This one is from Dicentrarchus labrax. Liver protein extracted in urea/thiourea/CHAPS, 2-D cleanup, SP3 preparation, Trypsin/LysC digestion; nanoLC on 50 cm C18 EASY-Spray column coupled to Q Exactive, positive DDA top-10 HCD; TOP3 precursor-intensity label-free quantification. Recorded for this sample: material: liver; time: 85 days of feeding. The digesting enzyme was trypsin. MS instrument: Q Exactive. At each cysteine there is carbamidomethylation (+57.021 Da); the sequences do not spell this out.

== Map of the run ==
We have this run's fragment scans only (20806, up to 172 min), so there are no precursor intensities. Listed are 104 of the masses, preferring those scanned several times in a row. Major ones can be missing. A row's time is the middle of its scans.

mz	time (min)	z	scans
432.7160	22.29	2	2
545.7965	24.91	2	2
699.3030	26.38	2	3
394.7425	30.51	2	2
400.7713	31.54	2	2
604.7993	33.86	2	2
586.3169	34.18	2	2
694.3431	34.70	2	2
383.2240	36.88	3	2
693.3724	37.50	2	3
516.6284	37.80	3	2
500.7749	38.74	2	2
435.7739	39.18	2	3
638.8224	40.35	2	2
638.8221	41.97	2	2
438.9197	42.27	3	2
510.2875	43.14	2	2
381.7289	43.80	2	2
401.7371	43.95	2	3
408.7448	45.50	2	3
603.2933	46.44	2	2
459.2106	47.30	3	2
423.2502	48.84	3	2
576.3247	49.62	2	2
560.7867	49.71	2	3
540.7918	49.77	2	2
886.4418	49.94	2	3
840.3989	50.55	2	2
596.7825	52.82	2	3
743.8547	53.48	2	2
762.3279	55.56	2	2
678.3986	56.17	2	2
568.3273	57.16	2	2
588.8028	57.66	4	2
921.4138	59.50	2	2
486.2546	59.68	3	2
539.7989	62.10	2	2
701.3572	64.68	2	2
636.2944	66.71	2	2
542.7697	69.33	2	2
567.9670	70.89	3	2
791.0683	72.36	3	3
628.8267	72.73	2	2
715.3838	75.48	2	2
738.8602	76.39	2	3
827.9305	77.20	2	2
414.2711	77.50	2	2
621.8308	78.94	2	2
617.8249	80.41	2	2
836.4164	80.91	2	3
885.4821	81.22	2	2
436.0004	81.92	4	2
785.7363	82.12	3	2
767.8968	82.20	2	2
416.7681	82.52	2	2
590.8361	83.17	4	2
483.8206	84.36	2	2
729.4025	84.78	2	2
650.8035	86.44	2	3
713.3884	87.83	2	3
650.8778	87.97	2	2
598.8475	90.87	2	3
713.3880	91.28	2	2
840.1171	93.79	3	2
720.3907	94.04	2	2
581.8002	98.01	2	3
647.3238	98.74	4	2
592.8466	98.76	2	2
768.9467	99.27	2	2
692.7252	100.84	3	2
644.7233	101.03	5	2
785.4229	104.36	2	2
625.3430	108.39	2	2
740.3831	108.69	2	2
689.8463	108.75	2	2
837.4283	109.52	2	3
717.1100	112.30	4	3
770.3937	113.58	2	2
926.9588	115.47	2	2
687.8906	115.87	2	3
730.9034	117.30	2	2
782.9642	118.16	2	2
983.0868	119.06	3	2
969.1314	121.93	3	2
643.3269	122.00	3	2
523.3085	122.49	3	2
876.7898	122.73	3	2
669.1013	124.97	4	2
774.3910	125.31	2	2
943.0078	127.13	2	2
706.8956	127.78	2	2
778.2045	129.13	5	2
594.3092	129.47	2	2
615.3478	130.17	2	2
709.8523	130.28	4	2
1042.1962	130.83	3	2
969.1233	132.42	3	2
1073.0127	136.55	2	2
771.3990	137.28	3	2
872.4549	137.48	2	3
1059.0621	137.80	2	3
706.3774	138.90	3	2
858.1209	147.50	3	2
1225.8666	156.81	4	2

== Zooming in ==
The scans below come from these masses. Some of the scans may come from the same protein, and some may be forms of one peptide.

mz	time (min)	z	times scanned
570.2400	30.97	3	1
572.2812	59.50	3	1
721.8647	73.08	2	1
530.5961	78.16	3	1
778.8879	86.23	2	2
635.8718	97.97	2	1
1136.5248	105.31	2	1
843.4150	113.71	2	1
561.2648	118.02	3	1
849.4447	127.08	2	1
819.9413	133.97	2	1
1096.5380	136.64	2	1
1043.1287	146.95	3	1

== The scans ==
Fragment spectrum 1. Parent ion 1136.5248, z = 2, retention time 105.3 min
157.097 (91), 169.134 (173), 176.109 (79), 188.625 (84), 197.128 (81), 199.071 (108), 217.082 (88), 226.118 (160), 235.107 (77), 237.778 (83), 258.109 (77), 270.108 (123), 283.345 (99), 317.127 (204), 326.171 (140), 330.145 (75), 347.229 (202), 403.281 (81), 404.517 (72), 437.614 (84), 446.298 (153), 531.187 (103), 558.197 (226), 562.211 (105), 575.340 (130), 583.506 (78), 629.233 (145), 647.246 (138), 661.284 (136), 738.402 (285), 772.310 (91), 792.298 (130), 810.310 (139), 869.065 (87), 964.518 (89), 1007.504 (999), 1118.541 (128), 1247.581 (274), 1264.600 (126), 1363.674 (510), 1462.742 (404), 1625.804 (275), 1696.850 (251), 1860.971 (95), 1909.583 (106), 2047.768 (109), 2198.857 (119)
Best hit: DGSCGVAYVVQEPGDYEVSIK
Confidence: almost certain
Other candidates: none in contention
Protein: Filamin C, gamma b (actin binding protein 280) (LOC127374452, A0A8C4HEM5)
Fragment annotation: 157.097: int. GV; 235.107: int. AY; 258.109: int. QE; 270.108: int. PGD; 317.127: int. CGV; 347.229: y3; 446.298: y4; 558.197: b6-H2O; 562.211: int. PGDYE; 575.340: y5; 629.233: b7-H2O; 647.246: b7; 661.284: int. PGDYEV; 738.402: y6; 792.298: b8-H2O; 810.310: b8; 1007.504: y9; 1118.541: y10-H2O; 1247.581: y11-NH3; 1264.600: y11; 1363.674: y12; 1462.742: y13; 1625.804: y14; 1696.850: y15

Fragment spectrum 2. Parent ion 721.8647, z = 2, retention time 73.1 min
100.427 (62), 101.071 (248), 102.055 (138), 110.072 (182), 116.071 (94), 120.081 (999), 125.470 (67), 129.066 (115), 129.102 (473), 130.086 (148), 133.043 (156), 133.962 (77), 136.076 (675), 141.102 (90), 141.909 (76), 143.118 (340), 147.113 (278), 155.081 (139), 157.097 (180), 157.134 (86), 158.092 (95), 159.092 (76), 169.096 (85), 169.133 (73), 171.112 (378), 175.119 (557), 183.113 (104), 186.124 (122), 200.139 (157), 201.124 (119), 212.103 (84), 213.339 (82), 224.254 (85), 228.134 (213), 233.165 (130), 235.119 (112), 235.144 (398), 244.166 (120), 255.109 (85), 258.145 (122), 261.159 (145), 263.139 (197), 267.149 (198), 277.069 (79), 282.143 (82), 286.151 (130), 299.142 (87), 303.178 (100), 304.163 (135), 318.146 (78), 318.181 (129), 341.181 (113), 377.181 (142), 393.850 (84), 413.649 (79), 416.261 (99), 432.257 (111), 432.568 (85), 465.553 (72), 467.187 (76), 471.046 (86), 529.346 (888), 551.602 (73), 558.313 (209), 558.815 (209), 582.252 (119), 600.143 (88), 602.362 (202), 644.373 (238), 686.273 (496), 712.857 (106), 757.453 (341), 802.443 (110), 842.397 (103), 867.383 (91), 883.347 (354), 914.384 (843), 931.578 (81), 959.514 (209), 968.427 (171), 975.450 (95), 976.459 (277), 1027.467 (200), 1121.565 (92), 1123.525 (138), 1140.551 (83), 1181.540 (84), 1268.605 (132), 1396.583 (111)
Best hit: (-17.03)-QTDRSDIDILQR
Confidence: almost certain
Other candidates: none in contention
Protein: Peroxisomal sarcosine oxidase (pipox, A0A8C4E2U3)
Fragment annotation: 101.071: immonium Q; 158.092: y1-NH3; 175.119: y1; 286.151: y2-NH3; 303.178: y2; 416.261: y3; 467.187: b4-NH3; 529.346: y4; 558.313: y9^2+; 558.815: y9^2+ isotope; 644.373: y5; 686.273: b6; 712.857: p-H2O^2+; 757.453: y6; 914.384: b8; 959.514: y8; 1027.467: b9; 1123.525: b10-NH3; 1140.551: b10; 1268.605: b11

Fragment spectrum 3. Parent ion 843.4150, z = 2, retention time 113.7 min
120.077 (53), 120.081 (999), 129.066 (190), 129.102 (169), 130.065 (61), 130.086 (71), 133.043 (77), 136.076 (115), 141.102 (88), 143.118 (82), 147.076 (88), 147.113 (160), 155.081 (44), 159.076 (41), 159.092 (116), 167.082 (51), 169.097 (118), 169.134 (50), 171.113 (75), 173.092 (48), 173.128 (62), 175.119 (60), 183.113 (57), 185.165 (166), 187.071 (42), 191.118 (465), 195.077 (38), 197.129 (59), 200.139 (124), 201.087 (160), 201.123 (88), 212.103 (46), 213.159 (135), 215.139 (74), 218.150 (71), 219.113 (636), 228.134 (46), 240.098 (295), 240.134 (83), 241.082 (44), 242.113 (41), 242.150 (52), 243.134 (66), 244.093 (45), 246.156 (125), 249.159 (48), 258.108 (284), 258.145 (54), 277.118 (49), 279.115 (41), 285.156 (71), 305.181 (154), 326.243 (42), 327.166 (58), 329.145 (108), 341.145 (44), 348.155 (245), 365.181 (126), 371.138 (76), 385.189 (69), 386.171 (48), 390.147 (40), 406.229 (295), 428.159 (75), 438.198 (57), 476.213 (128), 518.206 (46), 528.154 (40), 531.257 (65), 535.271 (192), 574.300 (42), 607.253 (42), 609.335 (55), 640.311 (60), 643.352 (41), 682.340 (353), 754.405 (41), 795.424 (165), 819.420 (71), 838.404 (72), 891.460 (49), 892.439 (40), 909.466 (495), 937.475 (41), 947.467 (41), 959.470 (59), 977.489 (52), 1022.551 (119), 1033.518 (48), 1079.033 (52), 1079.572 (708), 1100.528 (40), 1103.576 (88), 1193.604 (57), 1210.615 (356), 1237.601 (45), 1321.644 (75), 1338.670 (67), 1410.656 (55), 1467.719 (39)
Best hit: FAEQMGINLFETSAK
Confidence: almost certain
Other candidates: none in contention
Protein: Ras-related protein Rab-35 (A0A8C4NHX9)
Fragment annotation: 120.081: immonium F; 129.102: y1-H2O; 130.086: y1-NH3; 143.118: int. GI-CO; 147.113: y1; 159.076: int. SA; 171.113: int. GI; 173.092: int. AE-CO; 191.118: a2; 200.139: y2-H2O; 201.087: int. AE; 201.123: y2-NH3; 218.150: y2; 219.113: b2; 228.134: int. IN; 240.098: int. EQ-H2O; 258.108: int. EQ; 277.118: int. FE; 285.156: int. GIN; 305.181: y3; 329.145: int. AEQ; 348.155: b3; 406.229: y4; 476.213: b4; 535.271: y5; 607.253: b5; 682.340: y6; 795.424: y7; 891.460: y8-H2O; 892.439: y8-NH3; 909.466: y8; 1022.551: y9; 1079.572: y10; 1210.615: y11; 1321.644: y12-NH3; 1338.670: y12; 1467.719: y13

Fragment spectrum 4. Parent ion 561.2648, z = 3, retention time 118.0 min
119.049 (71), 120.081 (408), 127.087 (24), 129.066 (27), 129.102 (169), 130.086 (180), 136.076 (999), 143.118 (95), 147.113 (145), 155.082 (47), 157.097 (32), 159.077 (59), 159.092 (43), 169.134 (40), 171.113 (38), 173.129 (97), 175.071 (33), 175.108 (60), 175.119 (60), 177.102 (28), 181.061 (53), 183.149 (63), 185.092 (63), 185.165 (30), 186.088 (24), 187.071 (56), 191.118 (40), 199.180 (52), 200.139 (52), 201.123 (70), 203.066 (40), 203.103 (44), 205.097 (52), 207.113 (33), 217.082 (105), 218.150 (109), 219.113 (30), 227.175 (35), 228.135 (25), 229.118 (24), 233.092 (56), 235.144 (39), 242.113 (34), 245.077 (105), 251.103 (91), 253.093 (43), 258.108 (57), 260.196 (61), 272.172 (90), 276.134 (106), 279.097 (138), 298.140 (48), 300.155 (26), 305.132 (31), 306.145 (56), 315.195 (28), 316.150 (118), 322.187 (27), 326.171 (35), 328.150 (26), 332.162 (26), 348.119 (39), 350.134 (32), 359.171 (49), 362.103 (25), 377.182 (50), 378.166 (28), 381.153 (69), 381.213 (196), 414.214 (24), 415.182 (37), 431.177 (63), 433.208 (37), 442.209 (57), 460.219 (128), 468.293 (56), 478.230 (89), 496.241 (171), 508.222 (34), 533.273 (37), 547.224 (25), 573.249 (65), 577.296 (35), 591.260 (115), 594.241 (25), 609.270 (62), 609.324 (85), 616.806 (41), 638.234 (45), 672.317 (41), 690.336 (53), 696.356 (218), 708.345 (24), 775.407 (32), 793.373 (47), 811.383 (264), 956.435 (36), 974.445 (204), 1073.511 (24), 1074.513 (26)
Best hit: TTGFAMVYDSLDYAK
Confidence: almost certain
Other candidates: none in contention
Protein: 40S ribosomal protein S24 (rps24, A0A8P4FWW1)
Fragment annotation: 120.081: immonium F; 129.102: y1-H2O; 130.086: y1-NH3; 136.076: immonium Y; 147.113: y1; 159.077: int. TG; 175.071: int. DS-CO; 175.108: a2; 177.102: int. GF-CO; 185.092: b2-H2O; 191.118: int. FA-CO; 200.139: y2-H2O; 201.123: y2-NH3; 203.066: int. DS; 203.103: b2; 205.097: int. GF; 218.150: y2; 219.113: int. FA; 229.118: int. LD; 242.113: b3-H2O; 251.103: int. YD-CO; 276.134: int. GFA; 279.097: int. YD; 298.140: int. DSL-H2O; 306.145: int. TGF; 316.150: int. DSL; 350.134: int. DYA; 377.182: int. TGFA; 378.166: int. VYD; 381.213: y3; 431.177: int. DSLD; 460.219: b5-H2O; 478.230: b5; 496.241: y4; 591.260: b6-H2O; 609.270: b6; 609.324: y5; 696.356: y6; 708.345: b7; 793.373: y7-H2O; 811.383: y7; 956.435: y8-H2O; 974.445: y8; 1073.511: y9; 1074.513: y9 isotope

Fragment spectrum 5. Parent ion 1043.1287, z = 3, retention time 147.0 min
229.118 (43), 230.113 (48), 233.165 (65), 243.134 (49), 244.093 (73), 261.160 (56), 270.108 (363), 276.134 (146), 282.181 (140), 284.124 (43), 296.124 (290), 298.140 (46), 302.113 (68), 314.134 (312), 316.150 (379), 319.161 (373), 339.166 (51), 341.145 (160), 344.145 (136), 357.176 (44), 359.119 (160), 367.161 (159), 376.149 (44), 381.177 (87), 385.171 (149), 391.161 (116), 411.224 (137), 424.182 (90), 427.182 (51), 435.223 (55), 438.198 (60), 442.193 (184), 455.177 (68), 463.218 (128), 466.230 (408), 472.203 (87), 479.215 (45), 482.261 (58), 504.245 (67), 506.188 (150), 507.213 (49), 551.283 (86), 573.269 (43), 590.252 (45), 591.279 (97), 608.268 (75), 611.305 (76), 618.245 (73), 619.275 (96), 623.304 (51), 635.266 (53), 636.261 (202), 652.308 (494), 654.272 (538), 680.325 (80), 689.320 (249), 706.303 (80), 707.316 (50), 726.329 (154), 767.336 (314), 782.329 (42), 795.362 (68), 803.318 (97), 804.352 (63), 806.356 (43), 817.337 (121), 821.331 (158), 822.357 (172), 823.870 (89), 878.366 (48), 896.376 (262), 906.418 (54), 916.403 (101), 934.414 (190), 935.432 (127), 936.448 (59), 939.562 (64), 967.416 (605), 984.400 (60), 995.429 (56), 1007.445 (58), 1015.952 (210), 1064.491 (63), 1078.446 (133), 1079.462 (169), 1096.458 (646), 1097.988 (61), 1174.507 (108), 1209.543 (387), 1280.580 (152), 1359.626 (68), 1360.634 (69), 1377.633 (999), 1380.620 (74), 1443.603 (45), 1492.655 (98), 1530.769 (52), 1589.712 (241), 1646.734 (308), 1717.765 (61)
Best hit: SDLFQDDLYPDTAGPDPALEAEDWFDGK
Confidence: almost certain
Other candidates: none in contention
Protein: Coronin (coro1ca, A0A8P4KB27)
Fragment annotation: 229.118: int. DL; 230.113: int. TAG; 233.165: int. LF-CO; 243.134: int. LE; 244.093: int. QD; 261.160: int. LF; 270.108: int. GPD; 276.134: int. FQ; 282.181: int. PAL; 284.124: int. DPA; 296.124: int. PDT-H2O; 298.140: b3-H2O; 302.113: int. DW; 314.134: int. PDT; 316.150: b3; 319.161: y3; 341.145: int. AGPD; 344.145: int. DDL; 359.119: int. QDD; 367.161: int. GPDP; 376.149: int. YPD; 381.177: int. PDPA; 385.171: int. PDTA; 391.161: int. FQD; 411.224: int. PALE; 435.223: a4; 442.193: int. PDTAG; 463.218: b4; 466.230: y4; 472.203: int. QDDL; 482.261: int. PALEA; 504.245: int. DLFQ; 506.188: int. FQDD; 573.269: b5-H2O; 591.279: b5; 611.305: int. PALEAE; 623.304: int. PDPALE; 652.308: y5; 689.320: y12^2+; 706.303: b6; 767.336: y6; 795.362: y14^2+; 803.318: b7-H2O; 821.331: b7; 823.870: y15^2+; 878.366: y7-H2O; 896.376: y7; 906.418: a8; 916.403: b8-H2O; 934.414: b8; 967.416: y8; 1007.445: y19-NH3^2+; 1015.952: y19^2+; 1078.446: y9-H2O; 1079.462: b9-H2O; 1096.458: y9; 1209.543: y10; 1280.580: y11; 1359.626: y12-H2O; 1360.634: y12-H2O isotope; 1377.633: y12; 1492.655: y13; 1589.712: y14; 1646.734: y15; 1717.765: y16

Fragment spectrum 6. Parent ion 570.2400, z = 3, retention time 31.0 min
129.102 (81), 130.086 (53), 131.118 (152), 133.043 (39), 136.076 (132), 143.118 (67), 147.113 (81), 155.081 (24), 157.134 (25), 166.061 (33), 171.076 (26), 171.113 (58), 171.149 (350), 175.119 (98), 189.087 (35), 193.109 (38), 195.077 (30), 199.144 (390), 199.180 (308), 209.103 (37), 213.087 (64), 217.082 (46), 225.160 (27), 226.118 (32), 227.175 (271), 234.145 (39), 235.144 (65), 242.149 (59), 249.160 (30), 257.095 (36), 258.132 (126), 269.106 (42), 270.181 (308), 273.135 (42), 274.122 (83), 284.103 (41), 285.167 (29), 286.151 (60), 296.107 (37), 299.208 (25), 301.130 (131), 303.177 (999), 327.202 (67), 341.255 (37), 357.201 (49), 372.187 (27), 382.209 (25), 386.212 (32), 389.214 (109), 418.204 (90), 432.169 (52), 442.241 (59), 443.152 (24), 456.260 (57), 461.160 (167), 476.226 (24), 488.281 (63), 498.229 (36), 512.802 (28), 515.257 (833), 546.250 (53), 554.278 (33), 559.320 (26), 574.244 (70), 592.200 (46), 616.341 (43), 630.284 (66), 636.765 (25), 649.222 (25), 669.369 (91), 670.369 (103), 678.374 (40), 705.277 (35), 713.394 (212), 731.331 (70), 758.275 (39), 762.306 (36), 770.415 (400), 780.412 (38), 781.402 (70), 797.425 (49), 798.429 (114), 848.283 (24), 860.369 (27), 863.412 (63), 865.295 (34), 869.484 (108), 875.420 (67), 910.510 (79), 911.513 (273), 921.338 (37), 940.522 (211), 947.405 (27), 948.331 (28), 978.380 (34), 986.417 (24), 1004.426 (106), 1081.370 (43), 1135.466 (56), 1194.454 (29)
Best hit: ICYHMGSETDPDQR
Confidence: almost certain
Other candidates: none in contention
Protein: Peroxisomal sarcosine oxidase (pipox, A0A8C4E2U3)
Fragment annotation: 133.043: immonium C(cam); 136.076: immonium Y; 175.119: y1; 258.132: y4^2+; 274.122: b2; 285.167: y2-H2O; 286.151: y2-NH3; 303.177: y2; 418.204: y3; 432.169: int. YHM; 461.160: int. CYH; 498.229: y4-NH3; 515.257: y4; 546.250: a4; 574.244: b4; 592.200: int. CYHM; 630.284: y5; 636.765: y11^2+; 705.277: b5; 731.331: y6; 762.306: b6; 860.369: y7; 947.405: y8; 978.380: b8; 986.417: y9-H2O; 1004.426: y9; 1135.466: y10; 1194.454: b10
Looks chimeric with: VVAVGPGAVNQK, charge 2, m/z 569.83; its peaks: 147.113: y1; 199.144: b2; 270.181: b3; 389.214: y3; 488.281: y4; 559.320: y5; 616.341: y6; 713.394: y7; 770.415: y8; 869.484: y9; 940.522: y10

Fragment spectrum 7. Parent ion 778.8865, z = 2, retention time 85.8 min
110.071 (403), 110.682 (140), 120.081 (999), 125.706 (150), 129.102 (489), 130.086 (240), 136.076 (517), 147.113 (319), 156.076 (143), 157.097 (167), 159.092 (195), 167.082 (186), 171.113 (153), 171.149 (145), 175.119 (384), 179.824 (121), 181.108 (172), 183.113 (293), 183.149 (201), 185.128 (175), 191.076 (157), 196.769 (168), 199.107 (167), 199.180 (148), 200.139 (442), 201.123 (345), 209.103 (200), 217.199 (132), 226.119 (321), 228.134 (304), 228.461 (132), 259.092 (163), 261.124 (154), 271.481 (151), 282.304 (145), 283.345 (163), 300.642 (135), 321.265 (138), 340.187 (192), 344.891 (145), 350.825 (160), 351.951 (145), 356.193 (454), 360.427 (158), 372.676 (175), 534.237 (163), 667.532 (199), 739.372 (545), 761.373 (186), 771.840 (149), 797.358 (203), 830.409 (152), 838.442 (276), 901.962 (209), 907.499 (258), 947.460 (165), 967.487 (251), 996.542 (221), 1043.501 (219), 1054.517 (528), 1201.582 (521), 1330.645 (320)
Best hit: NLQFSEVTQTSFR
Confidence: almost certain
Other candidates: none in contention
Protein: Collagen alpha-1(XII) chain (COL12A1, A0A8C4ID54)
Fragment annotation: 120.081: immonium F; 175.119: y1; 200.139: a2; 228.134: b2; 356.193: b3; 739.372: y6; 838.442: y7; 967.487: y8; 1054.517: y9; 1201.582: y10

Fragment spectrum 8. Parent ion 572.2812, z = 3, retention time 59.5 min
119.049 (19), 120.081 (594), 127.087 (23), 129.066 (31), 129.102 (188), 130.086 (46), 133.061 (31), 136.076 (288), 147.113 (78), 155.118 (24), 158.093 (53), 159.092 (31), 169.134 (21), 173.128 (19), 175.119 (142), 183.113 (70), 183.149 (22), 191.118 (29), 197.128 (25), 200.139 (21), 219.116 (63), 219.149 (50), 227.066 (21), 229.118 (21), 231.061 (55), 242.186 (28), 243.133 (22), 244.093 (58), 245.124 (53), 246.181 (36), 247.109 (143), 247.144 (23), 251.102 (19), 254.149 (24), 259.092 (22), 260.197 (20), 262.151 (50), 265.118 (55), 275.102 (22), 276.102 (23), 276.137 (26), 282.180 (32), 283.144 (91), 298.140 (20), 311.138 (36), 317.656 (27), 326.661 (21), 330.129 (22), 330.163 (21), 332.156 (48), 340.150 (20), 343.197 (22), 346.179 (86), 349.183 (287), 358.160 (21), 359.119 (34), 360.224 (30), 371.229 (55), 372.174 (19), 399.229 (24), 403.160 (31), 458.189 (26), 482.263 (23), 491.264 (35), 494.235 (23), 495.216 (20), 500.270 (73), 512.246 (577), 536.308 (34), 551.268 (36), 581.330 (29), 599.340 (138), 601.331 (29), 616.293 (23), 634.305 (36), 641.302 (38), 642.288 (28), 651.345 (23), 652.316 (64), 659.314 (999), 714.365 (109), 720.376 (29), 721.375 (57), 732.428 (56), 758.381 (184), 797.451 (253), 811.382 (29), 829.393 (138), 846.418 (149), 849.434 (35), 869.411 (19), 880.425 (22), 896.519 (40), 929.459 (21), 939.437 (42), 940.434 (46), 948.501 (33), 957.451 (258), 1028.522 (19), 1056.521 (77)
Best hit: KLEEVDDQVFYSSR
Confidence: almost certain
Other candidates: none in contention
Protein: ornithine carbamoyltransferase (A0A8P4GFH9)
Fragment annotation: 120.081: immonium F; 136.076: immonium Y; 158.093: y1-NH3; 175.119: y1; 219.149: int. VF-CO; 229.118: int. EV; 231.061: int. DD; 242.186: b2; 243.133: int. LE; 244.093: int. DQ; 245.124: y2-NH3; 247.144: int. VF; 251.102: int. YS; 259.092: int. EE; 262.151: y2; 283.144: int. FY-CO; 311.138: int. FY; 330.129: int. VDD; 330.163: y5^2+; 332.156: y3-NH3; 340.150: int. EEV-H2O; 349.183: y3; 358.160: int. EEV; 359.119: int. DDQ; 371.229: b3; 372.174: int. LEE; 458.189: int. VDDQ; 482.263: b4-H2O; 494.235: y4-H2O; 495.216: y4-NH3; 500.270: b4; 512.246: y4; 581.330: b5-H2O; 599.340: b5; 641.302: y5-H2O; 642.288: y5-NH3; 659.314: y5; 714.365: b6; 758.381: y6; 811.382: b7-H2O; 829.393: b7; 869.411: y7-NH3; 929.459: a8; 939.437: b8-H2O; 940.434: b8-H2O isotope; 957.451: b8; 1028.522: a9; 1056.521: b9

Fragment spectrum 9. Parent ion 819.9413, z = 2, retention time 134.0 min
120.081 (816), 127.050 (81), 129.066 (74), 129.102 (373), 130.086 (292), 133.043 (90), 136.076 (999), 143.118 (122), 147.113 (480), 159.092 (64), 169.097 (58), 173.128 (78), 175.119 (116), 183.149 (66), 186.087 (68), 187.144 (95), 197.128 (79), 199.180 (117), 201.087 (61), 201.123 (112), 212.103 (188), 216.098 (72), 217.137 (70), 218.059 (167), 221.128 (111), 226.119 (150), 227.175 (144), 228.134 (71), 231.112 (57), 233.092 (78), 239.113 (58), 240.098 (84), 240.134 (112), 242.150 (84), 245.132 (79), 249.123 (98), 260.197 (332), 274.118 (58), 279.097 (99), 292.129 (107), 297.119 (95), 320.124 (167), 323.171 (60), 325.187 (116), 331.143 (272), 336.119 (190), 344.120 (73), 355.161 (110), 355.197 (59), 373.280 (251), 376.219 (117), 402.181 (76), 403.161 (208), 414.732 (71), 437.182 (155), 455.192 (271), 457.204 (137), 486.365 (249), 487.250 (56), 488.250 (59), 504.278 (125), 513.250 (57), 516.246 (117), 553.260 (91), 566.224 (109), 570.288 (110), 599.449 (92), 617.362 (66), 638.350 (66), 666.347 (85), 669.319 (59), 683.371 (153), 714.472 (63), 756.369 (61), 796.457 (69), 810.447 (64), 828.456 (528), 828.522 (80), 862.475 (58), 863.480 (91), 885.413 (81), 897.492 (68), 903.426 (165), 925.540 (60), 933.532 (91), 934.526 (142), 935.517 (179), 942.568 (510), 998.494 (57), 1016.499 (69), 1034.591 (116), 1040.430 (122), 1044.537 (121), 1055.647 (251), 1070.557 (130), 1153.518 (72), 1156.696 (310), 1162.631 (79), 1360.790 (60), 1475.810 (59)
Best hit: YN(+0.98)GFTINNDILLIK
Confidence: almost certain
Other candidates: none in contention
Protein: chymotrypsin (LOC127351039, A0A8C4GRJ5)
Fragment annotation: 120.081: immonium F; 129.102: y1-H2O; 130.086: y1-NH3; 136.076: immonium Y; 147.113: y1; 260.197: y2; 279.097: b2; 320.124: int. N(+0.98)GF; 336.119: b3; 344.120: int. NND; 373.280: y3; 457.204: int. INND; 486.365: y4; 566.224: b5-H2O; 599.449: y5; 714.472: y6; 828.522: y7; 925.540: y8-NH3; 942.568: y8; 1040.430: b9; 1055.647: y9; 1153.518: b10; 1156.696: y10; 1360.790: y12; 1475.810: y13

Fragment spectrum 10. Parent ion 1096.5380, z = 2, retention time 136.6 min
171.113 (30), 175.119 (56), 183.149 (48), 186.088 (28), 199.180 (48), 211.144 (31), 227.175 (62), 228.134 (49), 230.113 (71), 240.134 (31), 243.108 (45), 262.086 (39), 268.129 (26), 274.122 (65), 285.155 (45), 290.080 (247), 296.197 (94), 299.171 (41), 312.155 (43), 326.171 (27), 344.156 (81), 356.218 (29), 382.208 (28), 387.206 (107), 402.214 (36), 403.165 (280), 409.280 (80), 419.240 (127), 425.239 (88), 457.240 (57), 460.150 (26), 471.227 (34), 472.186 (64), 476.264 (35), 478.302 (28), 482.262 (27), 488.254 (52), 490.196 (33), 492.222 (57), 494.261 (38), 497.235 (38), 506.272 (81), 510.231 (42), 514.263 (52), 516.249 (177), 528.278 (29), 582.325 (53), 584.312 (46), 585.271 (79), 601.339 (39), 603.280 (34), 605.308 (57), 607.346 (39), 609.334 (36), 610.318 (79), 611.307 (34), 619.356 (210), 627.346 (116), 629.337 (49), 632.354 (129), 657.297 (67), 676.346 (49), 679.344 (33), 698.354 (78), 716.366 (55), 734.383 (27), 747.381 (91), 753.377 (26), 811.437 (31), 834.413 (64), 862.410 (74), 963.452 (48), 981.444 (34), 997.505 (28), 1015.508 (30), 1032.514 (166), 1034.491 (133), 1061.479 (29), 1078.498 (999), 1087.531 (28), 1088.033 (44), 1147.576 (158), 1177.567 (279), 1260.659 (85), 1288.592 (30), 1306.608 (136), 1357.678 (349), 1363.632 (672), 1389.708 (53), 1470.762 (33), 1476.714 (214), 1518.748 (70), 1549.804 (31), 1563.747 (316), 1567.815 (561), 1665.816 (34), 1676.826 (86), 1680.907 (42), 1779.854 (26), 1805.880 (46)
Best hit: LLCELSLGEVPSCDLSPFR
Confidence: almost certain
Other candidates: none in contention
Protein: Peroxisomal sarcosine oxidase (pipox, A0A8C4E2U3)
Fragment annotation: 171.113: int. LG; 175.119: y1; 199.180: a2; 227.175: b2; 262.086: int. CE-CO; 274.122: int. LC; 290.080: int. CE; 326.171: int. EVP; 387.206: b3; 402.214: y3-NH3; 403.165: int. LCE; 419.240: y3; 460.150: int. PSCD; 488.254: a4; 490.196: int. CELS; 506.272: y4; 516.249: b4; 601.339: a5; 619.356: y5; 629.337: b5; 698.354: b6-H2O; 716.366: b6; 734.383: y6; 811.437: b7-H2O; 981.444: y8; 997.505: b9-H2O; 1015.508: b9; 1061.479: y9-NH3; 1078.498: y9; 1087.531: p-H2O^2+; 1088.033: p-NH3^2+; 1177.567: y10; 1288.592: y11-H2O; 1306.608: y11; 1363.632: y12; 1476.714: y13; 1563.747: y14; 1676.826: y15; 1805.880: y16

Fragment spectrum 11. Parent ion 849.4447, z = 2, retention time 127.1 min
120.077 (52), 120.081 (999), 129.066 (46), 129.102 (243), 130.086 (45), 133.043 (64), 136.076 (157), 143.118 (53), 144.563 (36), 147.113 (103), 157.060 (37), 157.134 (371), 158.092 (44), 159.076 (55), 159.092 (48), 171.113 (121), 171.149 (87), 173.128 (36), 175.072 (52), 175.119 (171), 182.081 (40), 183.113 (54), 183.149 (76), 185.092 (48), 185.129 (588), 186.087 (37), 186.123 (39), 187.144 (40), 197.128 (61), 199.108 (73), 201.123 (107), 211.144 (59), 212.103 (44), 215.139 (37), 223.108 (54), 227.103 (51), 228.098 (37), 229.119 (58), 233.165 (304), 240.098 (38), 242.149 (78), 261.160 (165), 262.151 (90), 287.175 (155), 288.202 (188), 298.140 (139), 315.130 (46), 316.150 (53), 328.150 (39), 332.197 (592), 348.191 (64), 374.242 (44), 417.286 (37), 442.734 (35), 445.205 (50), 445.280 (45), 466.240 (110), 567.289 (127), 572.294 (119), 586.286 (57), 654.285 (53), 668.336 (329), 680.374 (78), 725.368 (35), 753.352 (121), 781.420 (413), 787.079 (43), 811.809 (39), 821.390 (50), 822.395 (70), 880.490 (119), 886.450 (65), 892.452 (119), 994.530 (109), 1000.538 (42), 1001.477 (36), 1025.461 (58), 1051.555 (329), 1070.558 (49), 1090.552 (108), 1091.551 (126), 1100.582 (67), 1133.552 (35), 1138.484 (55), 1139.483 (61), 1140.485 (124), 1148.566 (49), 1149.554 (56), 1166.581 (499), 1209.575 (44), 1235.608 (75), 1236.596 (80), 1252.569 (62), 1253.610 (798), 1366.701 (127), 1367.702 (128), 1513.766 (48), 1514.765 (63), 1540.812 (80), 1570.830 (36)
Best hit: AIFLSDGNVLTTGFSR
Confidence: almost certain
Other candidates: none in contention
Protein: Coronin (coro1ca, A0A8P4KB27)
Fragment annotation: 120.081: immonium F; 157.134: a2; 158.092: y1-NH3; 159.076: int. TG; 173.128: int. LS-CO; 175.119: y1; 183.113: int. LS-H2O; 185.129: b2; 187.144: int. LT-CO; 197.128: int. LT-H2O; 201.123: int. LS; 215.139: int. LT; 233.165: int. IF-CO; 261.160: int. IF; 262.151: y2; 298.140: int. LSD-H2O; 316.150: int. LSD; 332.197: b3; 348.191: int. FLS; 374.242: int. IFL; 417.286: a4; 445.280: b4; 466.240: y4; 567.289: y5; 668.336: y6; 781.420: y7; 880.490: y8; 994.530: y9; 1051.555: y10; 1148.566: y11-H2O; 1149.554: y11-NH3; 1166.581: y11; 1235.608: y12-H2O; 1236.596: y12-NH3; 1253.610: y12; 1366.701: y13; 1367.702: y13 isotope; 1513.766: y14; 1514.765: y14 isotope

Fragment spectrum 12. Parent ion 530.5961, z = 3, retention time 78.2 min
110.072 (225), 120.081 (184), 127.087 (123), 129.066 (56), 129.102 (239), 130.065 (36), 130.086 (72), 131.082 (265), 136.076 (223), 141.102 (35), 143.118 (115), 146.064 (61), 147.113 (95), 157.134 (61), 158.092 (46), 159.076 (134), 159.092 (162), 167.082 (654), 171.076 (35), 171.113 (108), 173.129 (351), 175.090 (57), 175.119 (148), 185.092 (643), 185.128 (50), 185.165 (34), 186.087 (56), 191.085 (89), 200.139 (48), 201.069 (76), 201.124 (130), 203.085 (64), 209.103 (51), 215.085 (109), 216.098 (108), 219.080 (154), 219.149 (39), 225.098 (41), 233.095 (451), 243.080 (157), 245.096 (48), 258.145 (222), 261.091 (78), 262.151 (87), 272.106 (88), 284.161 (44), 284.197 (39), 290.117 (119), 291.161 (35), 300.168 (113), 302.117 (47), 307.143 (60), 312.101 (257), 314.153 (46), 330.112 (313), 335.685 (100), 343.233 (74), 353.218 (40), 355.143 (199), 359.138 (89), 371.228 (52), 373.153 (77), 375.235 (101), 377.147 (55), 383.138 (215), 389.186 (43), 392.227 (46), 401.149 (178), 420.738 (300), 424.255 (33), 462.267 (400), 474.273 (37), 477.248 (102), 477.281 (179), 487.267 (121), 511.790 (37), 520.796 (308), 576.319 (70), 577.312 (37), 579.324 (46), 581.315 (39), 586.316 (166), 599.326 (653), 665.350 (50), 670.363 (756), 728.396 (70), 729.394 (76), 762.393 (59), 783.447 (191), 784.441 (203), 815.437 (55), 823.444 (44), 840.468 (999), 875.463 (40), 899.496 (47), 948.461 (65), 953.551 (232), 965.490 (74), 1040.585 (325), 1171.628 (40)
Best hit: EMSAMSLGLAHSLSR
Confidence: almost certain
Other candidates: none in contention
Protein: Nucleolar protein 58 (nop58, A0A8C4H7H3)
Fragment annotation: 110.072: immonium H; 131.082: int. SA-CO; 143.118: int. LG-CO; 157.134: int. LA-CO; 158.092: y1-NH3; 159.076: int. SA; 171.113: int. LG; 173.129: int. SL-CO; 175.090: int. AM-CO; 175.119: y1; 185.128: int. LA; 191.085: int. MS-CO; 201.069: int. MS-H2O; 201.124: int. SL; 203.085: int. AM; 209.103: int. AH; 219.080: int. MS; 225.098: int. HS; 233.095: a2; 243.080: b2-H2O; 258.145: int. SLG; 261.091: b2; 262.151: y2; 272.106: int. MSA-H2O; 284.197: int. LGL; 290.117: int. MSA; 291.161: y5-H2O^2+; 300.168: y5^2+; 330.112: b3-H2O; 335.685: y6^2+; 371.228: int. SLGL; 375.235: y3; 377.147: int. SAMS; 389.186: int. MSLG; 392.227: y7^2+; 401.149: b4-H2O; 420.738: y8^2+; 462.267: y4; 477.281: y9^2+; 511.790: y10-H2O^2+; 520.796: y10^2+; 577.312: y11-H2O^2+; 581.315: y5-H2O; 586.316: y11^2+; 599.326: y5; 665.350: y13^2+; 670.363: y6; 783.447: y7; 823.444: y8-NH3; 840.468: y8; 953.551: y9; 1040.585: y10; 1171.628: y11

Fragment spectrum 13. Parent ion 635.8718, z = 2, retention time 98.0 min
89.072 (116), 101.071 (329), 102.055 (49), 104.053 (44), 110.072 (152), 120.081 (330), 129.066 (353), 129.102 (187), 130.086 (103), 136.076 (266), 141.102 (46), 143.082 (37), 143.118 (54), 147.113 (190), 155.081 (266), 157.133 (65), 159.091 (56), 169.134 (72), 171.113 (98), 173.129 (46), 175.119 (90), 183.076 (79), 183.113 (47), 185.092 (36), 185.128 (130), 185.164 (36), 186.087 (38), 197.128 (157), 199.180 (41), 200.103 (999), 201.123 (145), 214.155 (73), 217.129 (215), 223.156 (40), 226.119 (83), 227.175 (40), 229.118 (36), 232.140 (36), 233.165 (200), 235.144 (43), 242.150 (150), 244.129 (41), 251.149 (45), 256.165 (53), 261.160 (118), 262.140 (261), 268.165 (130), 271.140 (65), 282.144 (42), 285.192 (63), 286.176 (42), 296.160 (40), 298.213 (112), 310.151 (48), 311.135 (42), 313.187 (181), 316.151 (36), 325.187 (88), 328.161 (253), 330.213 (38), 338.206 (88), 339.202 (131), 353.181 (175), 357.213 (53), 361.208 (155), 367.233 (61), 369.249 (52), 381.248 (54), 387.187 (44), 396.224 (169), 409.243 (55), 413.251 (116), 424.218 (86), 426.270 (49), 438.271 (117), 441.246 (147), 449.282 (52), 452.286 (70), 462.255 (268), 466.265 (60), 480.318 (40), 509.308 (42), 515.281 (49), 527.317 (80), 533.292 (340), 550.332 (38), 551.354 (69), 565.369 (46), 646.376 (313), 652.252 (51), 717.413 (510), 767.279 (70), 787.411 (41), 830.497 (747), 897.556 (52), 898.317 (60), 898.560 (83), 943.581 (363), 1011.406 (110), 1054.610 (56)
Best hit: GAAQILALATVDK
Confidence: almost certain
Other candidates: none in contention
Protein: UDP-glucuronosyltransferase (LOC127351804, A0A8C4EUX1)
Fragment annotation: 101.071: a2; 129.066: b2; 129.102: y1-H2O; 130.086: y1-NH3; 143.082: int. AA; 147.113: y1; 157.133: int. LA-CO; 173.129: int. TV-CO; 183.113: int. TV-H2O; 185.128: int. LA; 199.180: int. IL-CO; 200.103: b3; 201.123: int. TV; 214.155: int. QI-CO; 227.175: int. IL; 242.150: int. QI; 244.129: y2-H2O; 256.165: int. ALA; 262.140: y2; 268.165: int. LAT-H2O; 271.140: int. AAQ; 286.176: int. LAT; 298.213: int. ILA; 310.151: b4-H2O; 311.135: b4-NH3; 313.187: int. AQI; 316.151: int. TVD; 328.161: b4; 357.213: int. ALAT; 361.208: y3; 369.249: int. LALA; 387.187: int. ATVD; 413.251: a5; 424.218: b5-NH3; 426.270: int. AQIL; 441.246: b5; 462.255: y4; 515.281: y5-H2O; 527.317: y10-H2O^2+; 533.292: y5; 646.376: y6; 717.413: y7; 830.497: y8; 943.581: y9; 1054.610: y10-NH3

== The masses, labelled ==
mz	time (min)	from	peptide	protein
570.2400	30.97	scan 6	ICYHMGSETDPDQR	pipox
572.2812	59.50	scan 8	KLEEVDDQVFYSSR	ornithine carbamoyltransferase (A0A8P4GFH9)
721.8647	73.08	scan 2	(-17.03)-QTDRSDIDILQR	pipox
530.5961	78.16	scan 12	EMSAMSLGLAHSLSR	nop58
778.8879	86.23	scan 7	NLQFSEVTQTSFR	COL12A1
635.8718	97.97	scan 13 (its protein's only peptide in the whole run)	GAAQILALATVDK	UDP-glucuronosyltransferase (A0A8C4EUX1) (rests on one peptide)
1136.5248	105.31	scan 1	DGSCGVAYVVQEPGDYEVSIK	Filamin C, gamma b (actin binding protein 280) (A0A8C4HEM5)
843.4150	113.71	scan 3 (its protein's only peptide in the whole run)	FAEQMGINLFETSAK	Ras-related protein Rab-35 (A0A8C4NHX9) (rests on one peptide)
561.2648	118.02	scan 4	TTGFAMVYDSLDYAK	rps24
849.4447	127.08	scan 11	AIFLSDGNVLTTGFSR	coro1ca
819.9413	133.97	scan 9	YN(+0.98)GFTINNDILLIK	chymotrypsin (A0A8C4GRJ5)
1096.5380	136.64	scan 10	LLCELSLGEVPSCDLSPFR	pipox
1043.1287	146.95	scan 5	SDLFQDDLYPDTAGPDPALEAEDWFDGK	coro1ca

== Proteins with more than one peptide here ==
- Scans 2, 6 and 10: 3 peptides of Peroxisomal sarcosine oxidase (pipox, A0A8C4E2U3). These scans cover residues 271-284, 287-298 and 358-376 of its 388 residues.
- Scans 5 and 11: 2 peptides of Coronin (coro1ca, A0A8P4KB27). These scans cover residues 981-996 and 1111-1138 of its 1230 residues.